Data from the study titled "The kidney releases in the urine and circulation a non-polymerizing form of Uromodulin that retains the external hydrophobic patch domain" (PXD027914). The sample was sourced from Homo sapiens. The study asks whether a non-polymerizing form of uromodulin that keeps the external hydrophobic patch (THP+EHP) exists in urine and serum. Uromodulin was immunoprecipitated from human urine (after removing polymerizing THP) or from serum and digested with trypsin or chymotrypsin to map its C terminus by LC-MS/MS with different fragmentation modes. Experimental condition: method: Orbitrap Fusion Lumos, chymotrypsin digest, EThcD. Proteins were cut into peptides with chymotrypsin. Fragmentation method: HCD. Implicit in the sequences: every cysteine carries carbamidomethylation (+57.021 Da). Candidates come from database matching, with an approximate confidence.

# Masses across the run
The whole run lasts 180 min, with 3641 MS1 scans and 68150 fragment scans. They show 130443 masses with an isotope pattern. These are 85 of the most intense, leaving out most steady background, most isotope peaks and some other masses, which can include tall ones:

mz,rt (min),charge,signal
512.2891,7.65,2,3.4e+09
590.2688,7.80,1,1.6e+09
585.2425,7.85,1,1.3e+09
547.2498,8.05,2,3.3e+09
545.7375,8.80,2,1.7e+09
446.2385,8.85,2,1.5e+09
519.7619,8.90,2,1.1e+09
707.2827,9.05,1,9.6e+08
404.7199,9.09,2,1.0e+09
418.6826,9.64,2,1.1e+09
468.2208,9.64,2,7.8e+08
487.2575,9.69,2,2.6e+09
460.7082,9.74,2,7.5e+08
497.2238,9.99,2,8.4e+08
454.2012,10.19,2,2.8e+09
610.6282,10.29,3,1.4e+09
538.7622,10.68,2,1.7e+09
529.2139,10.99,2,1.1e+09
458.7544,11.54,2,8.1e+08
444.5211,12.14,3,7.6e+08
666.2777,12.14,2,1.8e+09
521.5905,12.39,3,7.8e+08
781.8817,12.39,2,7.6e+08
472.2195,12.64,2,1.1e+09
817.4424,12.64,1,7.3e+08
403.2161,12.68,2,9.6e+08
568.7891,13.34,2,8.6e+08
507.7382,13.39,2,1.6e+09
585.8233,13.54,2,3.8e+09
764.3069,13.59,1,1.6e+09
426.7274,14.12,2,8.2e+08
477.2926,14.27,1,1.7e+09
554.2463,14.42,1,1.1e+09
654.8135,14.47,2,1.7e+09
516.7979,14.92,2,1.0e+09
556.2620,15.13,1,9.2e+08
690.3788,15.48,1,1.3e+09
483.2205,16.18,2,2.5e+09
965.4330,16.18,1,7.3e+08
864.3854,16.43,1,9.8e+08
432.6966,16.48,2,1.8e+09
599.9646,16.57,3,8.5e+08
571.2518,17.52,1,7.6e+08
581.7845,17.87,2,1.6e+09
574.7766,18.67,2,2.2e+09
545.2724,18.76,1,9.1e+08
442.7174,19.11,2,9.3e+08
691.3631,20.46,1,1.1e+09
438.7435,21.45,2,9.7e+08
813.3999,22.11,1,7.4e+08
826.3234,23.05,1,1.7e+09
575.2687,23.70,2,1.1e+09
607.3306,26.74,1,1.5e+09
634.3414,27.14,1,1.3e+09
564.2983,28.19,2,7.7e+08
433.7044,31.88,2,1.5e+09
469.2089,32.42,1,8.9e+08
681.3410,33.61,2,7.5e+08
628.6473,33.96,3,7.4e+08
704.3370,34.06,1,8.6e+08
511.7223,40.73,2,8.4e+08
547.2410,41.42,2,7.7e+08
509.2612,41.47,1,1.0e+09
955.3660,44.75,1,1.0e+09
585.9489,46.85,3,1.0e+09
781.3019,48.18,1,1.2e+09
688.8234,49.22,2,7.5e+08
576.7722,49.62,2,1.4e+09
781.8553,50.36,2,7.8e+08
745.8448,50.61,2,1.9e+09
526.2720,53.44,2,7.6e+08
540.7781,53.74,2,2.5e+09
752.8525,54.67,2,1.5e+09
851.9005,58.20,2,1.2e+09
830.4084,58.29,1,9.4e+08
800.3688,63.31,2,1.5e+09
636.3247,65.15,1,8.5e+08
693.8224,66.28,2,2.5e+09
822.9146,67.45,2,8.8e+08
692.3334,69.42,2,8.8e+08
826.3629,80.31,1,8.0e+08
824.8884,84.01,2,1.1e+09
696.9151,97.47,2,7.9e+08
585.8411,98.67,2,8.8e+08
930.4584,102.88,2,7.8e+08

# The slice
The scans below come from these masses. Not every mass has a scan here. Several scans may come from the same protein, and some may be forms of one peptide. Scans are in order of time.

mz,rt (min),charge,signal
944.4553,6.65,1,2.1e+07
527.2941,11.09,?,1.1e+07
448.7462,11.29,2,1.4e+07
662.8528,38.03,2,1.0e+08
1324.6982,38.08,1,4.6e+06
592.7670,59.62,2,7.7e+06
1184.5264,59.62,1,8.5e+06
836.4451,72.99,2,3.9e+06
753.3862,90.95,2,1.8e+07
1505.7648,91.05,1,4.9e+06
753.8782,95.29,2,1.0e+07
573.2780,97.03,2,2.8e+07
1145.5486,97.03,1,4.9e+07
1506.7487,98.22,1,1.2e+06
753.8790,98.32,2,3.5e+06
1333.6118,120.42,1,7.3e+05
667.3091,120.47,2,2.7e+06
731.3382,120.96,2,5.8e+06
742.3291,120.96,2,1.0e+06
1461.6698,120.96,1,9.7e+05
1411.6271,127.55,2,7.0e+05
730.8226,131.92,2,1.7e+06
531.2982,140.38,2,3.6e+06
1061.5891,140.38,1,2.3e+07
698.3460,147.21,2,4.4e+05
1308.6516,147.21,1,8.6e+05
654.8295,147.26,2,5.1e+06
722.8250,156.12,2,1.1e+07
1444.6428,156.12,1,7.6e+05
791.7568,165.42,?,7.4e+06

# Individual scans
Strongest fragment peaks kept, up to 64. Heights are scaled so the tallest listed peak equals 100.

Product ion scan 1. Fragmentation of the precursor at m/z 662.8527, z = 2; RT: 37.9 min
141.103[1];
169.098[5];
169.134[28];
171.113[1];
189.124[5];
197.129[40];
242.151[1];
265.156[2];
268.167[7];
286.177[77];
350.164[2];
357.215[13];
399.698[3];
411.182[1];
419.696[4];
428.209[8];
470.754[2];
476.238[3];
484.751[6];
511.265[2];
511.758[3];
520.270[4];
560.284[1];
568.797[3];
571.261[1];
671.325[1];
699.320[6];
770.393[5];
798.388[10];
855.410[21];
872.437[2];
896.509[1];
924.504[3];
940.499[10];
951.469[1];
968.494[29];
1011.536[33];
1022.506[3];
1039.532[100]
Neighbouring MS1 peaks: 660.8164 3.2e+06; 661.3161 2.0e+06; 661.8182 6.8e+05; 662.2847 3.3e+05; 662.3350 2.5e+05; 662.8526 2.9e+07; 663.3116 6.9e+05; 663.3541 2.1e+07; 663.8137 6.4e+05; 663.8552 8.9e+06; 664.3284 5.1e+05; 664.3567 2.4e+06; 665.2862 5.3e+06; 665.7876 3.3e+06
Rank 1: DRANNQVGLAPVA, 0.99
Source protein: Pepsin A-4 (PGA4, P0DJD7) (or a close relative)
Annotation:
1039.532  b10
286.177  y3
197.129  int(PV)
1011.536  a10
968.494  b9
169.134  int(PV-CO)
855.410  b8
357.215  y4
798.388  b7
940.499  a9
428.209  b8(2+)
268.167  y3-H2O
699.320  b6
484.751  b9(2+)
189.124  y2
169.098  int(AP)
770.393  a7
520.270  b10(2+)
419.696  b8-NH3(2+)
1022.506  b10-NH3
568.797  b11(2+)
476.238  b9-NH3(2+)
399.698  b7(2+)
511.758  b10-NH3(2+)
350.164  b6(2+)
511.265  b10-H2O(2+)
571.261  b5
171.113  y2-H2O
141.103  int(AP-CO)
560.284  b11-NH3(2+)
242.151  int(GLA)
951.469  b9-NH3
671.325  a6

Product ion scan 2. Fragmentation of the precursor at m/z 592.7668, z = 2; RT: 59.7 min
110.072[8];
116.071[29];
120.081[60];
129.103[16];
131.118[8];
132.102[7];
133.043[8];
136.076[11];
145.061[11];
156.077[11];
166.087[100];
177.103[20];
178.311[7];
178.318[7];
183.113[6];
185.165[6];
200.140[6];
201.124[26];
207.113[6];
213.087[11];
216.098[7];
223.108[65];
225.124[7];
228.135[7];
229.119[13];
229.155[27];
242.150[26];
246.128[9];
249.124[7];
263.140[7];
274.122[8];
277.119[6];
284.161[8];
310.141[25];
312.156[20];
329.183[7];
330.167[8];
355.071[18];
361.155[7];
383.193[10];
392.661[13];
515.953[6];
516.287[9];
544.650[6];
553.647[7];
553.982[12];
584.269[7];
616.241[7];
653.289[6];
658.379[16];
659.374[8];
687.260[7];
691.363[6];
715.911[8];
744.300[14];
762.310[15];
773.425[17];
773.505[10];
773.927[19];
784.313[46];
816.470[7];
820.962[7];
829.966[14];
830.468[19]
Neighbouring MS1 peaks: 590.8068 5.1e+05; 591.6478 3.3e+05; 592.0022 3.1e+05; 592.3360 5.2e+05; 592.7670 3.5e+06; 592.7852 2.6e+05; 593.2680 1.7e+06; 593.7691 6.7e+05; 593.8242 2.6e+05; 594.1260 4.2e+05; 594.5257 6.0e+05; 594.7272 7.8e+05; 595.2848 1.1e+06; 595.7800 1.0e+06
Rank 1: LQSEGSCISGF, 0.99
Source protein: Pepsin A-4 (PGA4, P0DJD7) (or a close relative)
Annotation:
166.087  y1
223.108  y2
120.081  F immonium
242.150  b2
310.141  y3
312.156  b3-NH3
762.310  b7
744.300  b7-H2O
133.043  C(cam) immonium
225.124  b2-NH3
361.155  int(SCI)
584.269  b6-H2O
329.183  b3

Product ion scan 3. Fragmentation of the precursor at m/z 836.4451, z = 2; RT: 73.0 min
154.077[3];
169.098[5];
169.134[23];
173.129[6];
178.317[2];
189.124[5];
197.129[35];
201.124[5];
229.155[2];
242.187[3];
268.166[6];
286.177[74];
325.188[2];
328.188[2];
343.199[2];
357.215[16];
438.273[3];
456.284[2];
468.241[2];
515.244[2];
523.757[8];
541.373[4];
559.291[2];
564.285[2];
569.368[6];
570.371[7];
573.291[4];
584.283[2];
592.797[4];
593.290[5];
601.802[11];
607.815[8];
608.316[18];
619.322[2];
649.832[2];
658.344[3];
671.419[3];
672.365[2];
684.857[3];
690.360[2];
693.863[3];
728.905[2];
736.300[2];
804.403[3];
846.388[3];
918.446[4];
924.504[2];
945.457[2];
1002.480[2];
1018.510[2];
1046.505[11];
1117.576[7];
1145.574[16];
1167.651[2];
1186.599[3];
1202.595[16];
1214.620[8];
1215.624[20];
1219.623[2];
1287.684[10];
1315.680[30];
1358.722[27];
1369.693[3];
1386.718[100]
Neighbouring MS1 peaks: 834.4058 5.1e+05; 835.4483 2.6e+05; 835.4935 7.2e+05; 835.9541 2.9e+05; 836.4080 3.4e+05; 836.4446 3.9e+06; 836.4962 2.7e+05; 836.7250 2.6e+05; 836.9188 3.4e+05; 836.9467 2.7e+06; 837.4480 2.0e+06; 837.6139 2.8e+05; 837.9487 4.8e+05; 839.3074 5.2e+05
Compared with scan 1, the neutral mass is about 347.18 Da heavier. Shared peaks include scan 1's y2, y3 and y4. Moved by the same mass, divided by the ion's charge: scan 1's b5 to 918.446 (b8 here), b6 to 1046.505 (b9 here), b6(2+) to 523.757 (b9(2+) here), b7 to 1145.574 (b10 here), b7(2+) to 573.291 (b10(2+) here).
Rank 1: TVFDRANNQVGLAPVA, 0.99
Source protein: Pepsin A-4 (PGA4, P0DJD7) (or a close relative)
Annotation:
1386.718  b13
286.177  y3
197.129  int(PV)
1315.680  b12
1358.722  a13
169.134  int(PV-CO)
1202.595  b11
1145.574  b10
357.215  y4
601.802  b11(2+)
1046.505  b9
1287.684  a12
523.757  b9(2+)
1117.576  a10
268.166  y3-H2O
173.129  a2
593.290  b11-NH3(2+)
189.124  y2
169.098  int(AP)
201.124  b2
573.291  b10(2+)
918.446  b8
592.797  b11-H2O(2+)
658.344  b12(2+)
684.857  b13-H2O(2+)
1369.693  b13-NH3
804.403  b7
693.863  b13(2+)
649.832  b12-NH3(2+)
515.244  b9-NH3(2+)
690.360  b6
619.322  b5
1018.510  a9
564.285  b10-H2O(2+)

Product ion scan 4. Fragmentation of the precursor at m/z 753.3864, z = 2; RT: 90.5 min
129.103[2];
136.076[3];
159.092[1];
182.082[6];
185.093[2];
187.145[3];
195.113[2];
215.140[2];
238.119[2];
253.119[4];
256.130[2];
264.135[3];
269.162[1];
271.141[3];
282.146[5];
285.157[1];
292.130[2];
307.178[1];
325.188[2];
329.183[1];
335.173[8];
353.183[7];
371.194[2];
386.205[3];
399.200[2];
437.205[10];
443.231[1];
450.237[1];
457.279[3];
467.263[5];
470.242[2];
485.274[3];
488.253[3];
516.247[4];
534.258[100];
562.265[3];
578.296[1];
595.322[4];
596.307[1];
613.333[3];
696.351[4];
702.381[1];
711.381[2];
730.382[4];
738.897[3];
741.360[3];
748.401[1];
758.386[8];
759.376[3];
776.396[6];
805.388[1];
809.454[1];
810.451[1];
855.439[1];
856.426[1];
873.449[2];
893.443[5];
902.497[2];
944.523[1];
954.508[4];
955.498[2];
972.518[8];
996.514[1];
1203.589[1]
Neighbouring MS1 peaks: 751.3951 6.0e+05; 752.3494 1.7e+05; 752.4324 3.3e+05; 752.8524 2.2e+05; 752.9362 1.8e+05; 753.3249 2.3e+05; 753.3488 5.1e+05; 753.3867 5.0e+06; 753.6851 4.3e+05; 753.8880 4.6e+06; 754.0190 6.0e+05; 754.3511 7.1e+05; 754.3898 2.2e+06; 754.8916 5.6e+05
Rank 1: TINGVQYPVPPSAY, 0.99
Source protein: Pepsin A-4 (PGA4, P0DJD7) (or a close relative)
Annotation:
534.258  y5
437.205  y4
972.518  b9
758.386  b7-H2O
353.183  int(PPSA)
776.396  b7
182.082  y1
893.443  y8
282.146  int(PPS)
467.263  b5-H2O
516.247  y5-H2O
595.322  b6-H2O
954.508  b9-H2O
253.119  y2
730.382  y7
488.253  int(VQYP)
613.333  b6
271.141  int(NGV)
759.376  b7-NH3
187.145  a2
264.135  int(QY-CO)
136.076  Y immonium
386.205  b4
485.274  b5
457.279  a5
955.498  b9-NH3
399.200  int(NGVQ)
215.140  b2
873.449  b8
256.130  int(PSA)
238.119  int(PSA-H2O)
292.130  int(QY)
185.093  int(PS)
195.113  int(PP)
855.439  b8-H2O
329.183  b3
285.157  int(ING)
748.401  a7
856.426  b8-NH3
596.307  b6-NH3
944.523  a9

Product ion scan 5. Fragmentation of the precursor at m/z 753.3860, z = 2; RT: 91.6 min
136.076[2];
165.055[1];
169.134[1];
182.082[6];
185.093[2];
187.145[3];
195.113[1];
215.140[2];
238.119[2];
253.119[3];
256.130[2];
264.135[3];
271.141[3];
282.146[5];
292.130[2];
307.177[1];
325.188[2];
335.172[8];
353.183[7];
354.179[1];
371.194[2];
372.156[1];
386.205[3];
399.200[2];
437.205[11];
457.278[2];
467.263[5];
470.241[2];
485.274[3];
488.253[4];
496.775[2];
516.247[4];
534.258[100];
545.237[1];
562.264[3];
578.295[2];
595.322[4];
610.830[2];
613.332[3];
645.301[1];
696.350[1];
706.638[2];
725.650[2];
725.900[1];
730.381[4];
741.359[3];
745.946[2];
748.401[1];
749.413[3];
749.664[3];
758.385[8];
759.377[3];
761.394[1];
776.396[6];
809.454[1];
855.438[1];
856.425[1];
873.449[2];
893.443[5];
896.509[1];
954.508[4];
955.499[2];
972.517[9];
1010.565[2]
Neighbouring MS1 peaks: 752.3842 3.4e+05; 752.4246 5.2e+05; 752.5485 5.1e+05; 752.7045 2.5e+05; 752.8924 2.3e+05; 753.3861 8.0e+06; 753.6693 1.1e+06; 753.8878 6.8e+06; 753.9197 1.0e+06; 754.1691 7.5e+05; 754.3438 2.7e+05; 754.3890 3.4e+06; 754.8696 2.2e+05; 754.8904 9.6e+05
Same precursor as scan 4. Shared peaks include that scan's b8, b9, y1, y2, y4, y5, y7 and y8.
Rank 1: TINGVQYPVPPSAY, 0.99
Source protein: Pepsin A-4 (PGA4, P0DJD7) (or a close relative)
Annotation:
534.258  y5
437.205  y4
972.517  b9
758.385  b7-H2O
353.183  int(PPSA)
776.396  b7
182.082  y1
893.443  y8
282.146  int(PPS)
467.263  b5-H2O
516.247  y5-H2O
954.508  b9-H2O
595.322  b6-H2O
488.253  int(VQYP)
730.381  y7
253.119  y2
271.141  int(NGV)
613.332  b6
187.145  a2
264.135  int(QY-CO)
759.377  b7-NH3
386.205  b4
485.274  b5
457.278  a5
136.076  Y immonium
399.200  int(NGVQ)
955.499  b9-NH3
256.130  int(PSA)
292.130  int(QY)
215.140  b2
873.449  b8
238.119  int(PSA-H2O)
185.093  int(PS)
195.113  int(PP)
855.438  b8-H2O
856.425  b8-NH3
748.401  a7

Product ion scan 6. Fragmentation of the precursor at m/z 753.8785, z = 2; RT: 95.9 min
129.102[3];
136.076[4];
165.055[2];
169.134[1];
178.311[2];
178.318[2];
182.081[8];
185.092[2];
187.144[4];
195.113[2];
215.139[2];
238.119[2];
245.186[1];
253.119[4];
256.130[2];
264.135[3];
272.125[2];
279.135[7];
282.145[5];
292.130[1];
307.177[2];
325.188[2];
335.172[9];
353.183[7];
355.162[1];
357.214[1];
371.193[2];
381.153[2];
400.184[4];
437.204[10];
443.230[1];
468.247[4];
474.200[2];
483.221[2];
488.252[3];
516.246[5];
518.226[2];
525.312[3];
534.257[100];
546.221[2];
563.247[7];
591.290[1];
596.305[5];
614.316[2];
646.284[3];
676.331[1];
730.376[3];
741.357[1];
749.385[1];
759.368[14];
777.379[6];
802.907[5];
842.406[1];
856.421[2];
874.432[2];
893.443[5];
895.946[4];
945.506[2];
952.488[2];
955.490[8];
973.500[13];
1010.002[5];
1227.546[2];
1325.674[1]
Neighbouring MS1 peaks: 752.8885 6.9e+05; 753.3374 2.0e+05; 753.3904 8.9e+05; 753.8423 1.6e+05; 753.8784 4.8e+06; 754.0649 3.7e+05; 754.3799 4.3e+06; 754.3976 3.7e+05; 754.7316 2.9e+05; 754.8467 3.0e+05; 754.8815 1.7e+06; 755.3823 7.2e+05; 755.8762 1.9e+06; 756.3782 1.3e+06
Relative to scan 4, this peptide measures about 0.98 Da heavier. Recurring here: that scan's b2, y1, y2, y4, y5, y7 and y8. Moved by the same mass: scan 4's b6 to 614.316, b7 to 777.379, b8 to 874.432, b9 to 973.500.
Rank 1: TIN(deam)GVQYPVPPSAY, 0.95
Source protein: Pepsin A-4 (PGA4, P0DJD7) (or a close relative)
Annotation:
534.257  y5
759.368  b7-H2O
973.500  b9
437.204  y4
182.081  y1
955.490  b9-H2O
353.183  int(PPSA)
777.379  b7
516.246  y5-H2O
282.145  int(PPS)
596.305  b6-H2O
893.443  y8
253.119  y2
187.144  a2
136.076  Y immonium
468.247  b5-H2O
400.184  int(N(deam)GVQ)
264.135  int(QY-CO)
488.252  int(VQYP)
730.376  y7
945.506  a9
256.130  int(PSA)
874.432  b8
856.421  b8-H2O
185.092  int(PS)
614.316  b6
195.113  int(PP)
215.139  b2
238.119  int(PSA-H2O)
272.125  int(N(deam)GV)
292.130  int(QY)
749.385  a7
1325.674  b13

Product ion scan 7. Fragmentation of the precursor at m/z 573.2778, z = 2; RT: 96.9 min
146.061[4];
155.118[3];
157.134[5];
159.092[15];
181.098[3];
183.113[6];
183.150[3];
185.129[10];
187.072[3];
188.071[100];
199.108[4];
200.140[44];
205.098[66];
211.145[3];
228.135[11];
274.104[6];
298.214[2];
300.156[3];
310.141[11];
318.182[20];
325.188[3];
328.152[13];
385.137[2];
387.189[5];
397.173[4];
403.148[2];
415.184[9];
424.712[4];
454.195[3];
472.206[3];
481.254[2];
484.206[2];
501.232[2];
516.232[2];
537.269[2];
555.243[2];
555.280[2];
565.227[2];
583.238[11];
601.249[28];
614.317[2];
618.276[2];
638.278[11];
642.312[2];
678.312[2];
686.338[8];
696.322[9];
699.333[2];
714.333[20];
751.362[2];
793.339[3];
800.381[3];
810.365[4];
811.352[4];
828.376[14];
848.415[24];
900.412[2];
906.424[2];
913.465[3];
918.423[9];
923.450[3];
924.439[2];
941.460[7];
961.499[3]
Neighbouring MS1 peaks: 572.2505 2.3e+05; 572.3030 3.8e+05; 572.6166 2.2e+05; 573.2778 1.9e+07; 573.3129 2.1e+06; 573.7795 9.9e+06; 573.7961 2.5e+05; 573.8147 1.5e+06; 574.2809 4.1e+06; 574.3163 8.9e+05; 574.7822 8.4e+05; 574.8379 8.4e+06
Rank 1: NLPTESGELW, 0.99
Source protein: Pepsin A-4 (PGA4, P0DJD7) (or a close relative)
Annotation:
205.098  y1
200.140  a2
601.249  int(PTESGE)
318.182  y2
159.092  W immonium
828.376  b8
328.152  int(PTE)
228.135  b2
310.141  int(PTE-H2O)
918.423  y8
415.184  int(PTES)
941.460  b9
274.104  int(ESG)
387.189  int(SGEL)
811.352  b8-NH3
810.365  b8-H2O
300.156  int(GEL)
913.465  a9
800.381  a8
472.206  int(PTESG)
325.188  b3
923.450  b9-H2O
900.412  y8-H2O
403.148  int(ESGE)
614.317  a6
555.280  b5
924.439  b9-NH3
699.333  b7
537.269  b5-H2O
642.312  b6

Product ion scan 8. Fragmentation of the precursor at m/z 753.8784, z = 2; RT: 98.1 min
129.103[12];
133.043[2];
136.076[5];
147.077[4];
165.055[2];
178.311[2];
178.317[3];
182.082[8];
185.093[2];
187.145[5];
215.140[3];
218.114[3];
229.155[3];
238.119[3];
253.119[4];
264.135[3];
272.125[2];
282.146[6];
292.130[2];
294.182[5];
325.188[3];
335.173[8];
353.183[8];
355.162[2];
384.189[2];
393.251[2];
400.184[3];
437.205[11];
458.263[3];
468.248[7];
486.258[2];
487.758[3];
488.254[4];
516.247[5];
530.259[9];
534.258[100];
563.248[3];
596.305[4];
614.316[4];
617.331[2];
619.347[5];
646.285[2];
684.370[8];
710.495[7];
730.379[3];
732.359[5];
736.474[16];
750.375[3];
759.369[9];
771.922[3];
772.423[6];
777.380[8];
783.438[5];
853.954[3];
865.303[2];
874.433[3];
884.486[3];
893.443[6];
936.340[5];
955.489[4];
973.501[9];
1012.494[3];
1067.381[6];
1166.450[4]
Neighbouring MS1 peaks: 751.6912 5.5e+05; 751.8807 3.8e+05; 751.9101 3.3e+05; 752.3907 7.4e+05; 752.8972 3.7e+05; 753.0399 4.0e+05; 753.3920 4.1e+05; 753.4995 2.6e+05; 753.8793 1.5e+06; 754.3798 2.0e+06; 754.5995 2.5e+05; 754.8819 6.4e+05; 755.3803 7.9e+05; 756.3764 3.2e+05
Same precursor as scan 6, but 2 min later. The peaks in common include that scan's b8, b9, y1, y2, y4, y5, y7 and y8.
Rank 1: TIN(deam)GVQYPVPPSAY, 0.95
Source protein: Pepsin A-4 (PGA4, P0DJD7) (or a close relative)
Annotation:
534.258  y5
437.205  y4
759.369  b7-H2O
973.501  b9
182.082  y1
777.380  b7
353.183  int(PPSA)
468.248  b5-H2O
893.443  y8
282.146  int(PPS)
516.247  y5-H2O
294.182  int(PVP)
187.145  a2
136.076  Y immonium
596.305  b6-H2O
614.316  b6
955.489  b9-H2O
253.119  y2
488.254  int(VQYP)
264.135  int(QY-CO)
215.140  b2
730.379  y7
458.263  a5
400.184  int(N(deam)GVQ)
874.433  b8
292.130  int(QY)
486.258  b5
185.093  int(PS)
272.125  int(N(deam)GV)

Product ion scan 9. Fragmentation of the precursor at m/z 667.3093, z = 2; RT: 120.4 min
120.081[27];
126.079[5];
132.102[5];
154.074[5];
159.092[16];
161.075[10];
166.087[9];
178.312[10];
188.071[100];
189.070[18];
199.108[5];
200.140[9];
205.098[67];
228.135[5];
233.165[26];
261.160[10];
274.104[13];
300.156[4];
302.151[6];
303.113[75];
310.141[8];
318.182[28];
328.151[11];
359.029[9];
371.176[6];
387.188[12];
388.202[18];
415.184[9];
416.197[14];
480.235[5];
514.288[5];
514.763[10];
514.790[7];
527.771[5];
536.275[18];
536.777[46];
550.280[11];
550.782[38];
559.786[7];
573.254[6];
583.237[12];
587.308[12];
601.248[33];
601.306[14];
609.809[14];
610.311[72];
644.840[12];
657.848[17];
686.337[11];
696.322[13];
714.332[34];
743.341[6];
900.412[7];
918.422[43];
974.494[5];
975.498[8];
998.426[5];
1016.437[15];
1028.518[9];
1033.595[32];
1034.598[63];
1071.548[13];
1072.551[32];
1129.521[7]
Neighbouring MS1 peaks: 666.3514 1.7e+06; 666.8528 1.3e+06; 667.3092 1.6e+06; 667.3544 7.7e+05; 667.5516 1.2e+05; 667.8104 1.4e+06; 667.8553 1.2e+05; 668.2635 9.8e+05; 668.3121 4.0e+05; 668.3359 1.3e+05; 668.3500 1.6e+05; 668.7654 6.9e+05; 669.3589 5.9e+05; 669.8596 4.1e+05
Against scan 7, this peptide measures about 188.06 Da heavier. Recurring here: that scan's y1, y2 and y8. Moved by the same mass: that scan's b2 to 416.197 (b4 here), b5 to 743.341 (b7 here), b8 to 1016.437 (b10 here), b9 to 1129.521 (b11 here).
Rank 1: GMNLPTESGELW, 0.99
Source protein: Pepsin A-4 (PGA4, P0DJD7) (or a close relative)
Annotation:
303.113  b3
205.098  y1
918.422  y8
601.248  int(PTESGE)
318.182  y2
388.202  a4
189.070  b2
159.092  W immonium
1016.437  b10
416.197  b4
274.104  int(ESG)
387.188  int(SGEL)
328.151  int(PTE)
161.075  a2
415.184  int(PTES)
310.141  int(PTE-H2O)
900.412  y8-H2O
1129.521  b11
743.341  b7
998.426  b10-H2O
300.156  int(GEL)

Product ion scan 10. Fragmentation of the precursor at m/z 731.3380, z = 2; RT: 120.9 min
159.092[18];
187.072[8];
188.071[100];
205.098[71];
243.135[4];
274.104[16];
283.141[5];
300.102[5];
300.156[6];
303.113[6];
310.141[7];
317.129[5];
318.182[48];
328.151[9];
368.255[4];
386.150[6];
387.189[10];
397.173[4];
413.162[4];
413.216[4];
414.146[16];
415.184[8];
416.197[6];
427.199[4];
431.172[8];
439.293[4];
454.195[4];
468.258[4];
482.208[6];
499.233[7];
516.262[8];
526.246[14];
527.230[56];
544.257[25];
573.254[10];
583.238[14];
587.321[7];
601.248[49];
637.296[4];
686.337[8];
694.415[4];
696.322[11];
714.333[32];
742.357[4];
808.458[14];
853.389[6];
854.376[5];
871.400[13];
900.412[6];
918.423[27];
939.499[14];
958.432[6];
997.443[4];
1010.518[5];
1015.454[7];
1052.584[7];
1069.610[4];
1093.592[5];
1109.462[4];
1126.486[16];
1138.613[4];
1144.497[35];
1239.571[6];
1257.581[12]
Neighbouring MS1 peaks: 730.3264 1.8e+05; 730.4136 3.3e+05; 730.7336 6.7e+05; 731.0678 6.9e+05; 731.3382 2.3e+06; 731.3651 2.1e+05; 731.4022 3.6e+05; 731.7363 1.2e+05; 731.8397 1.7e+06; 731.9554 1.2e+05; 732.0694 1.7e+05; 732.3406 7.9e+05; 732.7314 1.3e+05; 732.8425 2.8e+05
Relative to scan 9, this peptide measures about 128.06 Da heavier. Shared peaks include that scan's y1, y2 and y8. Shifted by that mass: that scan's b2 to 317.129 (b3 here), b3 to 431.172 (b4 here), b4 to 544.257 (b5 here), b7 to 871.400 (b8 here), b10 to 1144.497 (b11 here).
Rank 1: QGMNLPTESGELW, 0.99
Source protein: Pepsin A-4 (PGA4, P0DJD7) (or a close relative)
Annotation:
205.098  y1
527.230  b5-NH3
601.248  int(PTESGE)
318.182  y2
1144.497  b11
918.423  y8
544.257  b5
159.092  W immonium
414.146  b4-NH3
274.104  int(ESG)
1126.486  b11-H2O
526.246  b5-H2O
871.400  b8
1257.581  b12
387.189  int(SGEL)
328.151  int(PTE)
187.072  int(GE)
415.184  int(PTES)
431.172  b4
516.262  a5
1015.454  b10
310.141  int(PTE-H2O)
416.197  int(GMNL)
1239.571  b12-H2O
300.156  int(GEL)
303.113  int(GMN)
853.389  b8-H2O
958.432  b9
900.412  y8-H2O
300.102  b3-NH3
854.376  b8-NH3
317.129  b3
243.135  int(EL)
742.357  b7
413.162  b4-H2O
997.443  b10-H2O

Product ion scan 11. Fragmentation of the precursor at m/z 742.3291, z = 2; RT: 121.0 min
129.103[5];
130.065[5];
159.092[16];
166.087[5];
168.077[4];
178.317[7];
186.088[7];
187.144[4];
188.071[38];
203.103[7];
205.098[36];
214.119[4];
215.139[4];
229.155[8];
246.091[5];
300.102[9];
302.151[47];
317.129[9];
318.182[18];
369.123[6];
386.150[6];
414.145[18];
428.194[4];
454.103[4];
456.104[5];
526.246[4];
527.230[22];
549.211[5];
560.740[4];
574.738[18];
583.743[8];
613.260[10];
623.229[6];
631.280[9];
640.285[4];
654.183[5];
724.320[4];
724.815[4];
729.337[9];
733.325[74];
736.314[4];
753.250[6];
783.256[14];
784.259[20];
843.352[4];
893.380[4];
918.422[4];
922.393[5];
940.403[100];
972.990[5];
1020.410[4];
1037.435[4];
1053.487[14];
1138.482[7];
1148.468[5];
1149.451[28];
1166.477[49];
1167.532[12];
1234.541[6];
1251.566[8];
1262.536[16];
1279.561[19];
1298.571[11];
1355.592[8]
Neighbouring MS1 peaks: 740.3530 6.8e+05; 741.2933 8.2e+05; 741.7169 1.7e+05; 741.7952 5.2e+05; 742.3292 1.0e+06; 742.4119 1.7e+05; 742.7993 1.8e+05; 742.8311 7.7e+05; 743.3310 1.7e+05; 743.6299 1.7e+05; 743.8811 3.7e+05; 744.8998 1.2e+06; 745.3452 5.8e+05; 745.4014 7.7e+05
Against scan 10, the neutral mass is about 21.98 Da heavier. Shared peaks include that scan's b3, y1 and y2. Moved by the same mass: that scan's b8 to 893.380, b10 to 1037.435, b11 to 1166.477, b12 to 1279.561, y8 to 940.403.
Rank 1: QGMNLPTESGELW, carrying a sodium ion in place of a proton (+21.982 Da) at an undetermined site, 0.90
Source protein: Pepsin A-4 (PGA4, P0DJD7) (or a close relative)
Annotation:
940.403  y8
733.325  prec-H2O(2+)
1166.477  b11
205.098  y1
1149.451  b11-NH3
527.230  b5-NH3
1279.561  b12
414.145  b4-NH3
318.182  y2
159.092  W immonium
1262.536  b12-NH3
1053.487  y9
1167.532  y10
1298.571  y11
317.129  b3
300.102  b3-NH3
1251.566  a12
1355.592  y12
186.088  b2
1138.482  a11
623.229  int(PTE(na)SGE)
1148.468  b11-H2O
922.393  y8-H2O
246.091  int(MN)
168.077  b2-H2O
1037.435  b10
526.246  b5-H2O
1020.410  b10-NH3
843.352  y7
893.380  b8

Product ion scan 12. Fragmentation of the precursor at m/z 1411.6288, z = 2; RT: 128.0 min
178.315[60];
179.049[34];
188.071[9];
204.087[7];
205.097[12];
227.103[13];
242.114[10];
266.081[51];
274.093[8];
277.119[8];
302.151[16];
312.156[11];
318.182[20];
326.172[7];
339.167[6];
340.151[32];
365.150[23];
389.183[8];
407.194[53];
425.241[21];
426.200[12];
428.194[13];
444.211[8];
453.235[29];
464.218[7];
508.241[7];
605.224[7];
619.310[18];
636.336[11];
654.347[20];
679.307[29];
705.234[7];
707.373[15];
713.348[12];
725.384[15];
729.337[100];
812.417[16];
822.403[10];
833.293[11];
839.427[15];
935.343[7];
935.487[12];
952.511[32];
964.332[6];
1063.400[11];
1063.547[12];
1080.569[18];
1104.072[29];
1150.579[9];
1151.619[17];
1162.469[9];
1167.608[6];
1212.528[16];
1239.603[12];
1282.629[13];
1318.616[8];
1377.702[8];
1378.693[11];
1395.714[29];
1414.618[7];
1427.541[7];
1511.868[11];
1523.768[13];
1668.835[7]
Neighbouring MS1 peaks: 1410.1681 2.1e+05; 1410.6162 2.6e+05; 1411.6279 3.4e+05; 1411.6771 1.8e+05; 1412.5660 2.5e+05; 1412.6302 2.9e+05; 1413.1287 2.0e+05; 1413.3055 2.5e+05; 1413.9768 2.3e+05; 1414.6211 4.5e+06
Rank 1: TGPTSPIANIQSDIGASENSDGDMVVSC, 0.99
Source protein: Pepsin A-4 (PGA4, P0DJD7) (or a close relative)
Annotation:
266.081  y2
179.049  y1
952.511  b10
1395.714  b14
365.150  y3
654.347  b7
1080.569  b11
707.373  b8-H2O
839.427  b9
725.384  b8
1282.629  b13
1523.768  b16
935.487  b10-NH3
1063.547  b11-NH3
426.200  b5-H2O
1378.693  b14-NH3
636.336  b7-H2O
822.403  b9-NH3
1150.579  b12-NH3
444.211  b5
1377.702  b14-H2O
1427.541  y14
464.218  y4
339.167  b4-H2O
1167.608  b12

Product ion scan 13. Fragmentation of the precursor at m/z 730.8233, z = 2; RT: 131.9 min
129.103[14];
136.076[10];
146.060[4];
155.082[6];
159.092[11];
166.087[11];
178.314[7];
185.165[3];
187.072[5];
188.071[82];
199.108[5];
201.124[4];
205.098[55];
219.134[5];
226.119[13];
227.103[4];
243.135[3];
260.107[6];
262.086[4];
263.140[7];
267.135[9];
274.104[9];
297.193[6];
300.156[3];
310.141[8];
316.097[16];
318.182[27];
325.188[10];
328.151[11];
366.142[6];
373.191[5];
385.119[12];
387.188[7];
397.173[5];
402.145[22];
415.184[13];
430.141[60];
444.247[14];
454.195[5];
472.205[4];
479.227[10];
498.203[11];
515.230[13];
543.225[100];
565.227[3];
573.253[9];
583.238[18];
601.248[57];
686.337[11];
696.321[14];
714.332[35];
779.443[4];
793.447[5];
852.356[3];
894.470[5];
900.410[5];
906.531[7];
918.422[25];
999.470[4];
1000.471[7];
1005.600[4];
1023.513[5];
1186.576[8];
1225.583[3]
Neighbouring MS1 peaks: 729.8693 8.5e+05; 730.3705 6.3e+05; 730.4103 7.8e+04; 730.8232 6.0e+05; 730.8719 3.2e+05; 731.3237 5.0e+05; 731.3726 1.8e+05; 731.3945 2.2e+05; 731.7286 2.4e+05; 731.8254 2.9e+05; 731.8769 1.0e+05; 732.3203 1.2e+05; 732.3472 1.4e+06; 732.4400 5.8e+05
Compared with scan 10, this peptide measures about 1.03 Da lighter. The peaks in common include scan 10's y1, y2 and y8. Shifted by that mass: that scan's b3 to 316.097, b4 to 430.141, b5 to 543.225.
Rank 1: (pyro)-QGM(ox)NLPTESGELW, 0.90
Source protein: Pepsin A-4 (PGA4, P0DJD7) (or a close relative)
Annotation:
543.225  b5
430.141  b4
601.248  int(PTESGE)
205.098  y1
318.182  y2
918.422  y8
402.145  a4
316.097  b3
515.230  a5
415.184  int(PTES)
159.092  W immonium
328.151  int(PTE)
479.227  b5-CH4SO
325.188  int(NLP)
274.104  int(ESG)
310.141  int(PTE-H2O)
387.188  int(SGEL)
366.142  b4-CH4SO
900.410  y8-H2O
472.205  int(PTESG)
300.156  int(GEL)
852.356  b8-H2O

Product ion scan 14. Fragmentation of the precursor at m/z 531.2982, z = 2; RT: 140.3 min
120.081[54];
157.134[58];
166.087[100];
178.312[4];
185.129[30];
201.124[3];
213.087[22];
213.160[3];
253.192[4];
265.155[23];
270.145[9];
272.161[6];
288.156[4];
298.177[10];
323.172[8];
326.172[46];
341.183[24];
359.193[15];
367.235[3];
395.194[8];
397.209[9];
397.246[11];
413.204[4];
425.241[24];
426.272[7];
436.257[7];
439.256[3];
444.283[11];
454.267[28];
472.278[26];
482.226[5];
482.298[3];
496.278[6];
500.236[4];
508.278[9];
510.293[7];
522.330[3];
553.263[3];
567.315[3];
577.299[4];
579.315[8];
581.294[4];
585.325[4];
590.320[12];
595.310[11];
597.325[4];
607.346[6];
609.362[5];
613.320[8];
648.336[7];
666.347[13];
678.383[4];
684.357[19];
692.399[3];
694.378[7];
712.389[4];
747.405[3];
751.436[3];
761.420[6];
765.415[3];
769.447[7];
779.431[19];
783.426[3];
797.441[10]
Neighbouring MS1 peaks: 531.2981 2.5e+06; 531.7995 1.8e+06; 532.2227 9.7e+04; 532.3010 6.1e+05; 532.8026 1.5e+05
Rank 1: AISSLPDIVF, 0.99
Source protein: Pepsin A-4 (PGA4, P0DJD7) (or a close relative)
Annotation:
166.087  y1
157.134  a2
120.081  F immonium
326.172  int(LPD)
185.129  b2
454.267  b5-H2O
472.278  b5
425.241  int(PDIV)
341.183  b4-H2O
265.155  y2
213.087  int(PD)
684.357  b7
779.431  b8-H2O
359.193  b4
666.347  b7-H2O
590.320  y5
444.283  a5
797.441  b8
298.177  int(SLP)
270.145  int(ISS-H2O)
769.447  a8
272.161  b3
288.156  int(ISS)
413.204  int(SLPD)
201.124  int(IS)
439.256  int(LPDI)
213.160  int(IV)

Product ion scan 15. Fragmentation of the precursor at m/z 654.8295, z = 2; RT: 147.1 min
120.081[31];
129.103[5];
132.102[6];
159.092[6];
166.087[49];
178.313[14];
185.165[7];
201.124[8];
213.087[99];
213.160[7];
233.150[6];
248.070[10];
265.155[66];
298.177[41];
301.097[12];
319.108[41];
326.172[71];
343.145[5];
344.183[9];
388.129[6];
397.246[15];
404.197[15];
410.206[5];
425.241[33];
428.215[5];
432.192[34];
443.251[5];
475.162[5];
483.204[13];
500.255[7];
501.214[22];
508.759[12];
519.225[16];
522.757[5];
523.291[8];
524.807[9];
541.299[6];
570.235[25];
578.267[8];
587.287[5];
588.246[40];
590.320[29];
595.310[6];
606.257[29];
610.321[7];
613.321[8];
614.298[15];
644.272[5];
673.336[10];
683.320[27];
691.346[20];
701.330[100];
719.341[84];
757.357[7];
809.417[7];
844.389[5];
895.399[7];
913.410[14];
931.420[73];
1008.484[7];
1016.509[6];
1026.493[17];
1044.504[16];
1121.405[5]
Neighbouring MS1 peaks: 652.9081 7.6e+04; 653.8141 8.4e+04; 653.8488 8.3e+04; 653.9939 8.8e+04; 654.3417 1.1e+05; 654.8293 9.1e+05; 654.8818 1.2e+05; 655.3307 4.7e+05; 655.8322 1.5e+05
Compared with scan 14, this peptide measures about 247.06 Da heavier. Shared peaks include that scan's y1, y2 and y5. Moved by the same mass: scan 14's b2 to 432.192 (b4 here), b3 to 519.225 (b5 here), b4 to 606.257 (b6 here), b5 to 719.341 (b7 here), b7 to 931.420 (b9 here).
Rank 1: CSAISSLPDIVF, 0.99
Source protein: Pepsin A-4 (PGA4, P0DJD7) (or a close relative)
Annotation:
701.330  b7-H2O
213.087  int(PD)
719.341  b7
931.420  b9
326.172  int(LPD)
265.155  y2
166.087  y1
298.177  int(SLP)
319.108  b3
588.246  b6-H2O
432.192  b4
425.241  int(PDIV)
120.081  F immonium
606.257  b6
590.320  y5
501.214  b5-H2O
691.346  a7
1026.493  b10-H2O
519.225  b5
1044.504  b10
404.197  a4
913.410  b9-H2O
301.097  b3-H2O
248.070  b2
201.124  int(IS)
213.160  int(IV)
185.165  int(IV-CO)
1016.509  a10

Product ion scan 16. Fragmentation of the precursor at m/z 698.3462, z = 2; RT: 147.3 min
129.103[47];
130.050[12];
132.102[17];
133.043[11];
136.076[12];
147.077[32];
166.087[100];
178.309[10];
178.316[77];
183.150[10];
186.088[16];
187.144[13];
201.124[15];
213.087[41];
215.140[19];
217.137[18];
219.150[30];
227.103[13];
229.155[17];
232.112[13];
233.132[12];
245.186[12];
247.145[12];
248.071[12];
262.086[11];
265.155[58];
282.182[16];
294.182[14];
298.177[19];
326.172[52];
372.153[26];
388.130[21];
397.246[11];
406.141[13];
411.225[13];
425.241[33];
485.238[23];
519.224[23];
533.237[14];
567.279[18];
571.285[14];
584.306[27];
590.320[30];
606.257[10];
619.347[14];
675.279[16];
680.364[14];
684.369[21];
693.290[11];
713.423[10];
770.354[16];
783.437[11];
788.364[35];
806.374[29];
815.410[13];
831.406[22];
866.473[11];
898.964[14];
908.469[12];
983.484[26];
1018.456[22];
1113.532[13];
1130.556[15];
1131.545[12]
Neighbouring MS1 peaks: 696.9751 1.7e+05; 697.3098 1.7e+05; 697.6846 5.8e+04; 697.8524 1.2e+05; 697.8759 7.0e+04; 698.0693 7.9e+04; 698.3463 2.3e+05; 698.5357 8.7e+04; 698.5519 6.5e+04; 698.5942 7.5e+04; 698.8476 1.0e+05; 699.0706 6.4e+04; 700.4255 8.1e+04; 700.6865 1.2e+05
Against scan 15, this peptide measures about 87.03 Da heavier. The peaks in common include scan 15's y1, y2 and y5. Moved by the same mass: that scan's b3 to 406.141 (b4 here), b4 to 519.224 (b5 here), b5 to 606.257 (b6 here), b6 to 693.290 (b7 here), b7 to 806.374 (b8 here).
Rank 1: SCSAISSLPDIVF, 0.99
Source protein: Pepsin A-4 (PGA4, P0DJD7) (or a close relative)
Annotation:
166.087  y1
265.155  y2
326.172  int(LPD)
788.364  b8-H2O
425.241  int(PDIV)
590.320  y5
806.374  b8
519.224  b5
1018.456  b10
388.130  b4-H2O
298.177  int(SLP)
675.279  b7-H2O
406.141  b4
1113.532  b11-H2O
248.071  b2
1131.545  b11
247.145  y2-H2O
693.290  b7
133.043  C(cam) immonium
606.257  b6

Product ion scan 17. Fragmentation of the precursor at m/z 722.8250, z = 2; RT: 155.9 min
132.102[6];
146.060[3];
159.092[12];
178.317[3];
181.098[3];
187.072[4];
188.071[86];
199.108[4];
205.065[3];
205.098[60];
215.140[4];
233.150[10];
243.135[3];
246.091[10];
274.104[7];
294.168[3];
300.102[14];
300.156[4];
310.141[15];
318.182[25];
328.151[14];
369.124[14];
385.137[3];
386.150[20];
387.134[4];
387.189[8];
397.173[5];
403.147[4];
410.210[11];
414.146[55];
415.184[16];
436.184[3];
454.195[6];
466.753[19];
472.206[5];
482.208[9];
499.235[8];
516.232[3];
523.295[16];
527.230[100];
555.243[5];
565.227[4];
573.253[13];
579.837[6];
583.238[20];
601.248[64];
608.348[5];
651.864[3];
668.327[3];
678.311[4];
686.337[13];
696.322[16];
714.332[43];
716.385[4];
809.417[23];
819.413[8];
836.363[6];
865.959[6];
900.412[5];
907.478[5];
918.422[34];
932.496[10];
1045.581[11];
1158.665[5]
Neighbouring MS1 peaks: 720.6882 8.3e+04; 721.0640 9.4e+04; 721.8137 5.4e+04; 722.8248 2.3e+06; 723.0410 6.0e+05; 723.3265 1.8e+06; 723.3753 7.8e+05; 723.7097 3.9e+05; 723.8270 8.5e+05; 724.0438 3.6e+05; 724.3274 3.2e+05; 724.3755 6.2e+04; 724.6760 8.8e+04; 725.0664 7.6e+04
Relative to scan 13, this peptide measures about 16.00 Da lighter. Shared peaks include that scan's y1, y2 and y8. Shifted by that mass: that scan's b3 to 300.102, b4 to 414.146, b5 to 527.230.
Rank 1: (pyro)-QGMNLPTESGELW, 0.90
Source protein: Pepsin A-4 (PGA4, P0DJD7) (or a close relative)
Annotation:
527.230  b5
601.248  int(PTESGE)
205.098  y1
414.146  b4
918.422  y8
318.182  y2
386.150  a4
415.184  int(PTES)
310.141  int(PTE-H2O)
300.102  b3
328.151  int(PTE)
159.092  W immonium
499.235  a5
387.189  int(SGEL)
274.104  int(ESG)
836.363  b8-H2O
900.412  y8-H2O
472.206  int(PTESG)
300.156  int(GEL)
403.147  int(ESGE)

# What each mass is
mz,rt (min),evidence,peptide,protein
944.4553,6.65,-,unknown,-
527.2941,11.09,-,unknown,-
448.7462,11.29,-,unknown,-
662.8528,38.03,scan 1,DRANNQVGLAPVA,PGA4 (or a close relative)
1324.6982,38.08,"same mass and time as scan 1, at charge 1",DRANNQVGLAPVA,PGA4 (or a close relative)
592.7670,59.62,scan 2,LQSEGSCISGF,PGA4 (or a close relative)
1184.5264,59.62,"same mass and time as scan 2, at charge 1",LQSEGSCISGF,PGA4 (or a close relative)
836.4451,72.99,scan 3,TVFDRANNQVGLAPVA,PGA4 (or a close relative)
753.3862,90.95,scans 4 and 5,TINGVQYPVPPSAY,PGA4 (or a close relative)
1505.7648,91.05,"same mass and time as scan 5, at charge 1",TINGVQYPVPPSAY,PGA4 (or a close relative)
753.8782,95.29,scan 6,TIN(deam)GVQYPVPPSAY,PGA4 (or a close relative)
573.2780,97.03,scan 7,NLPTESGELW,PGA4 (or a close relative)
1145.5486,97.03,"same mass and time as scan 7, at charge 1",NLPTESGELW,PGA4 (or a close relative)
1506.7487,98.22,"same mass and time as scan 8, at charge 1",TIN(deam)GVQYPVPPSAY,PGA4 (or a close relative)
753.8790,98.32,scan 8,TIN(deam)GVQYPVPPSAY,PGA4 (or a close relative)
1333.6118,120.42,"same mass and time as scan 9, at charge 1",GMNLPTESGELW,PGA4 (or a close relative)
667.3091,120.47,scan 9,GMNLPTESGELW,PGA4 (or a close relative)
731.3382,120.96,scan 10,QGMNLPTESGELW,PGA4 (or a close relative)
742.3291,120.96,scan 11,"QGMNLPTESGELW and a sodium ion in place of a proton (+21.982 Da), position not fixed by the fragments",PGA4 (or a close relative)
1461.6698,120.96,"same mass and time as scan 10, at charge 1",QGMNLPTESGELW,PGA4 (or a close relative)
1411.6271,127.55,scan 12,TGPTSPIANIQSDIGASENSDGDMVVSC,PGA4 (or a close relative)
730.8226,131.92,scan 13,(pyro)-QGM(ox)NLPTESGELW,PGA4 (or a close relative)
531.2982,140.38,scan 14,AISSLPDIVF,PGA4 (or a close relative)
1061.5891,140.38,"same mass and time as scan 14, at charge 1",AISSLPDIVF,PGA4 (or a close relative)
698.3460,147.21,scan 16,SCSAISSLPDIVF,PGA4 (or a close relative)
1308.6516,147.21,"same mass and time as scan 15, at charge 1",CSAISSLPDIVF,PGA4 (or a close relative)
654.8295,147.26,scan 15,CSAISSLPDIVF,PGA4 (or a close relative)
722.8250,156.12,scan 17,(pyro)-QGMNLPTESGELW,PGA4 (or a close relative)
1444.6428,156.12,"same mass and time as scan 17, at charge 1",(pyro)-QGMNLPTESGELW,PGA4 (or a close relative)
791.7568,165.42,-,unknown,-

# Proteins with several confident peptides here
- Scans 1, 2, 3, 4, 5, 6, 7, 8, 9, 10, 11, 12, 13, 14, 15, 16 and 17: 11 peptides of Pepsin A-4 (PGA4, P0DJD7). These scans cover residues 284-336, 338-361 and 373-388 of its 388 residues. Each could also come from a close relative.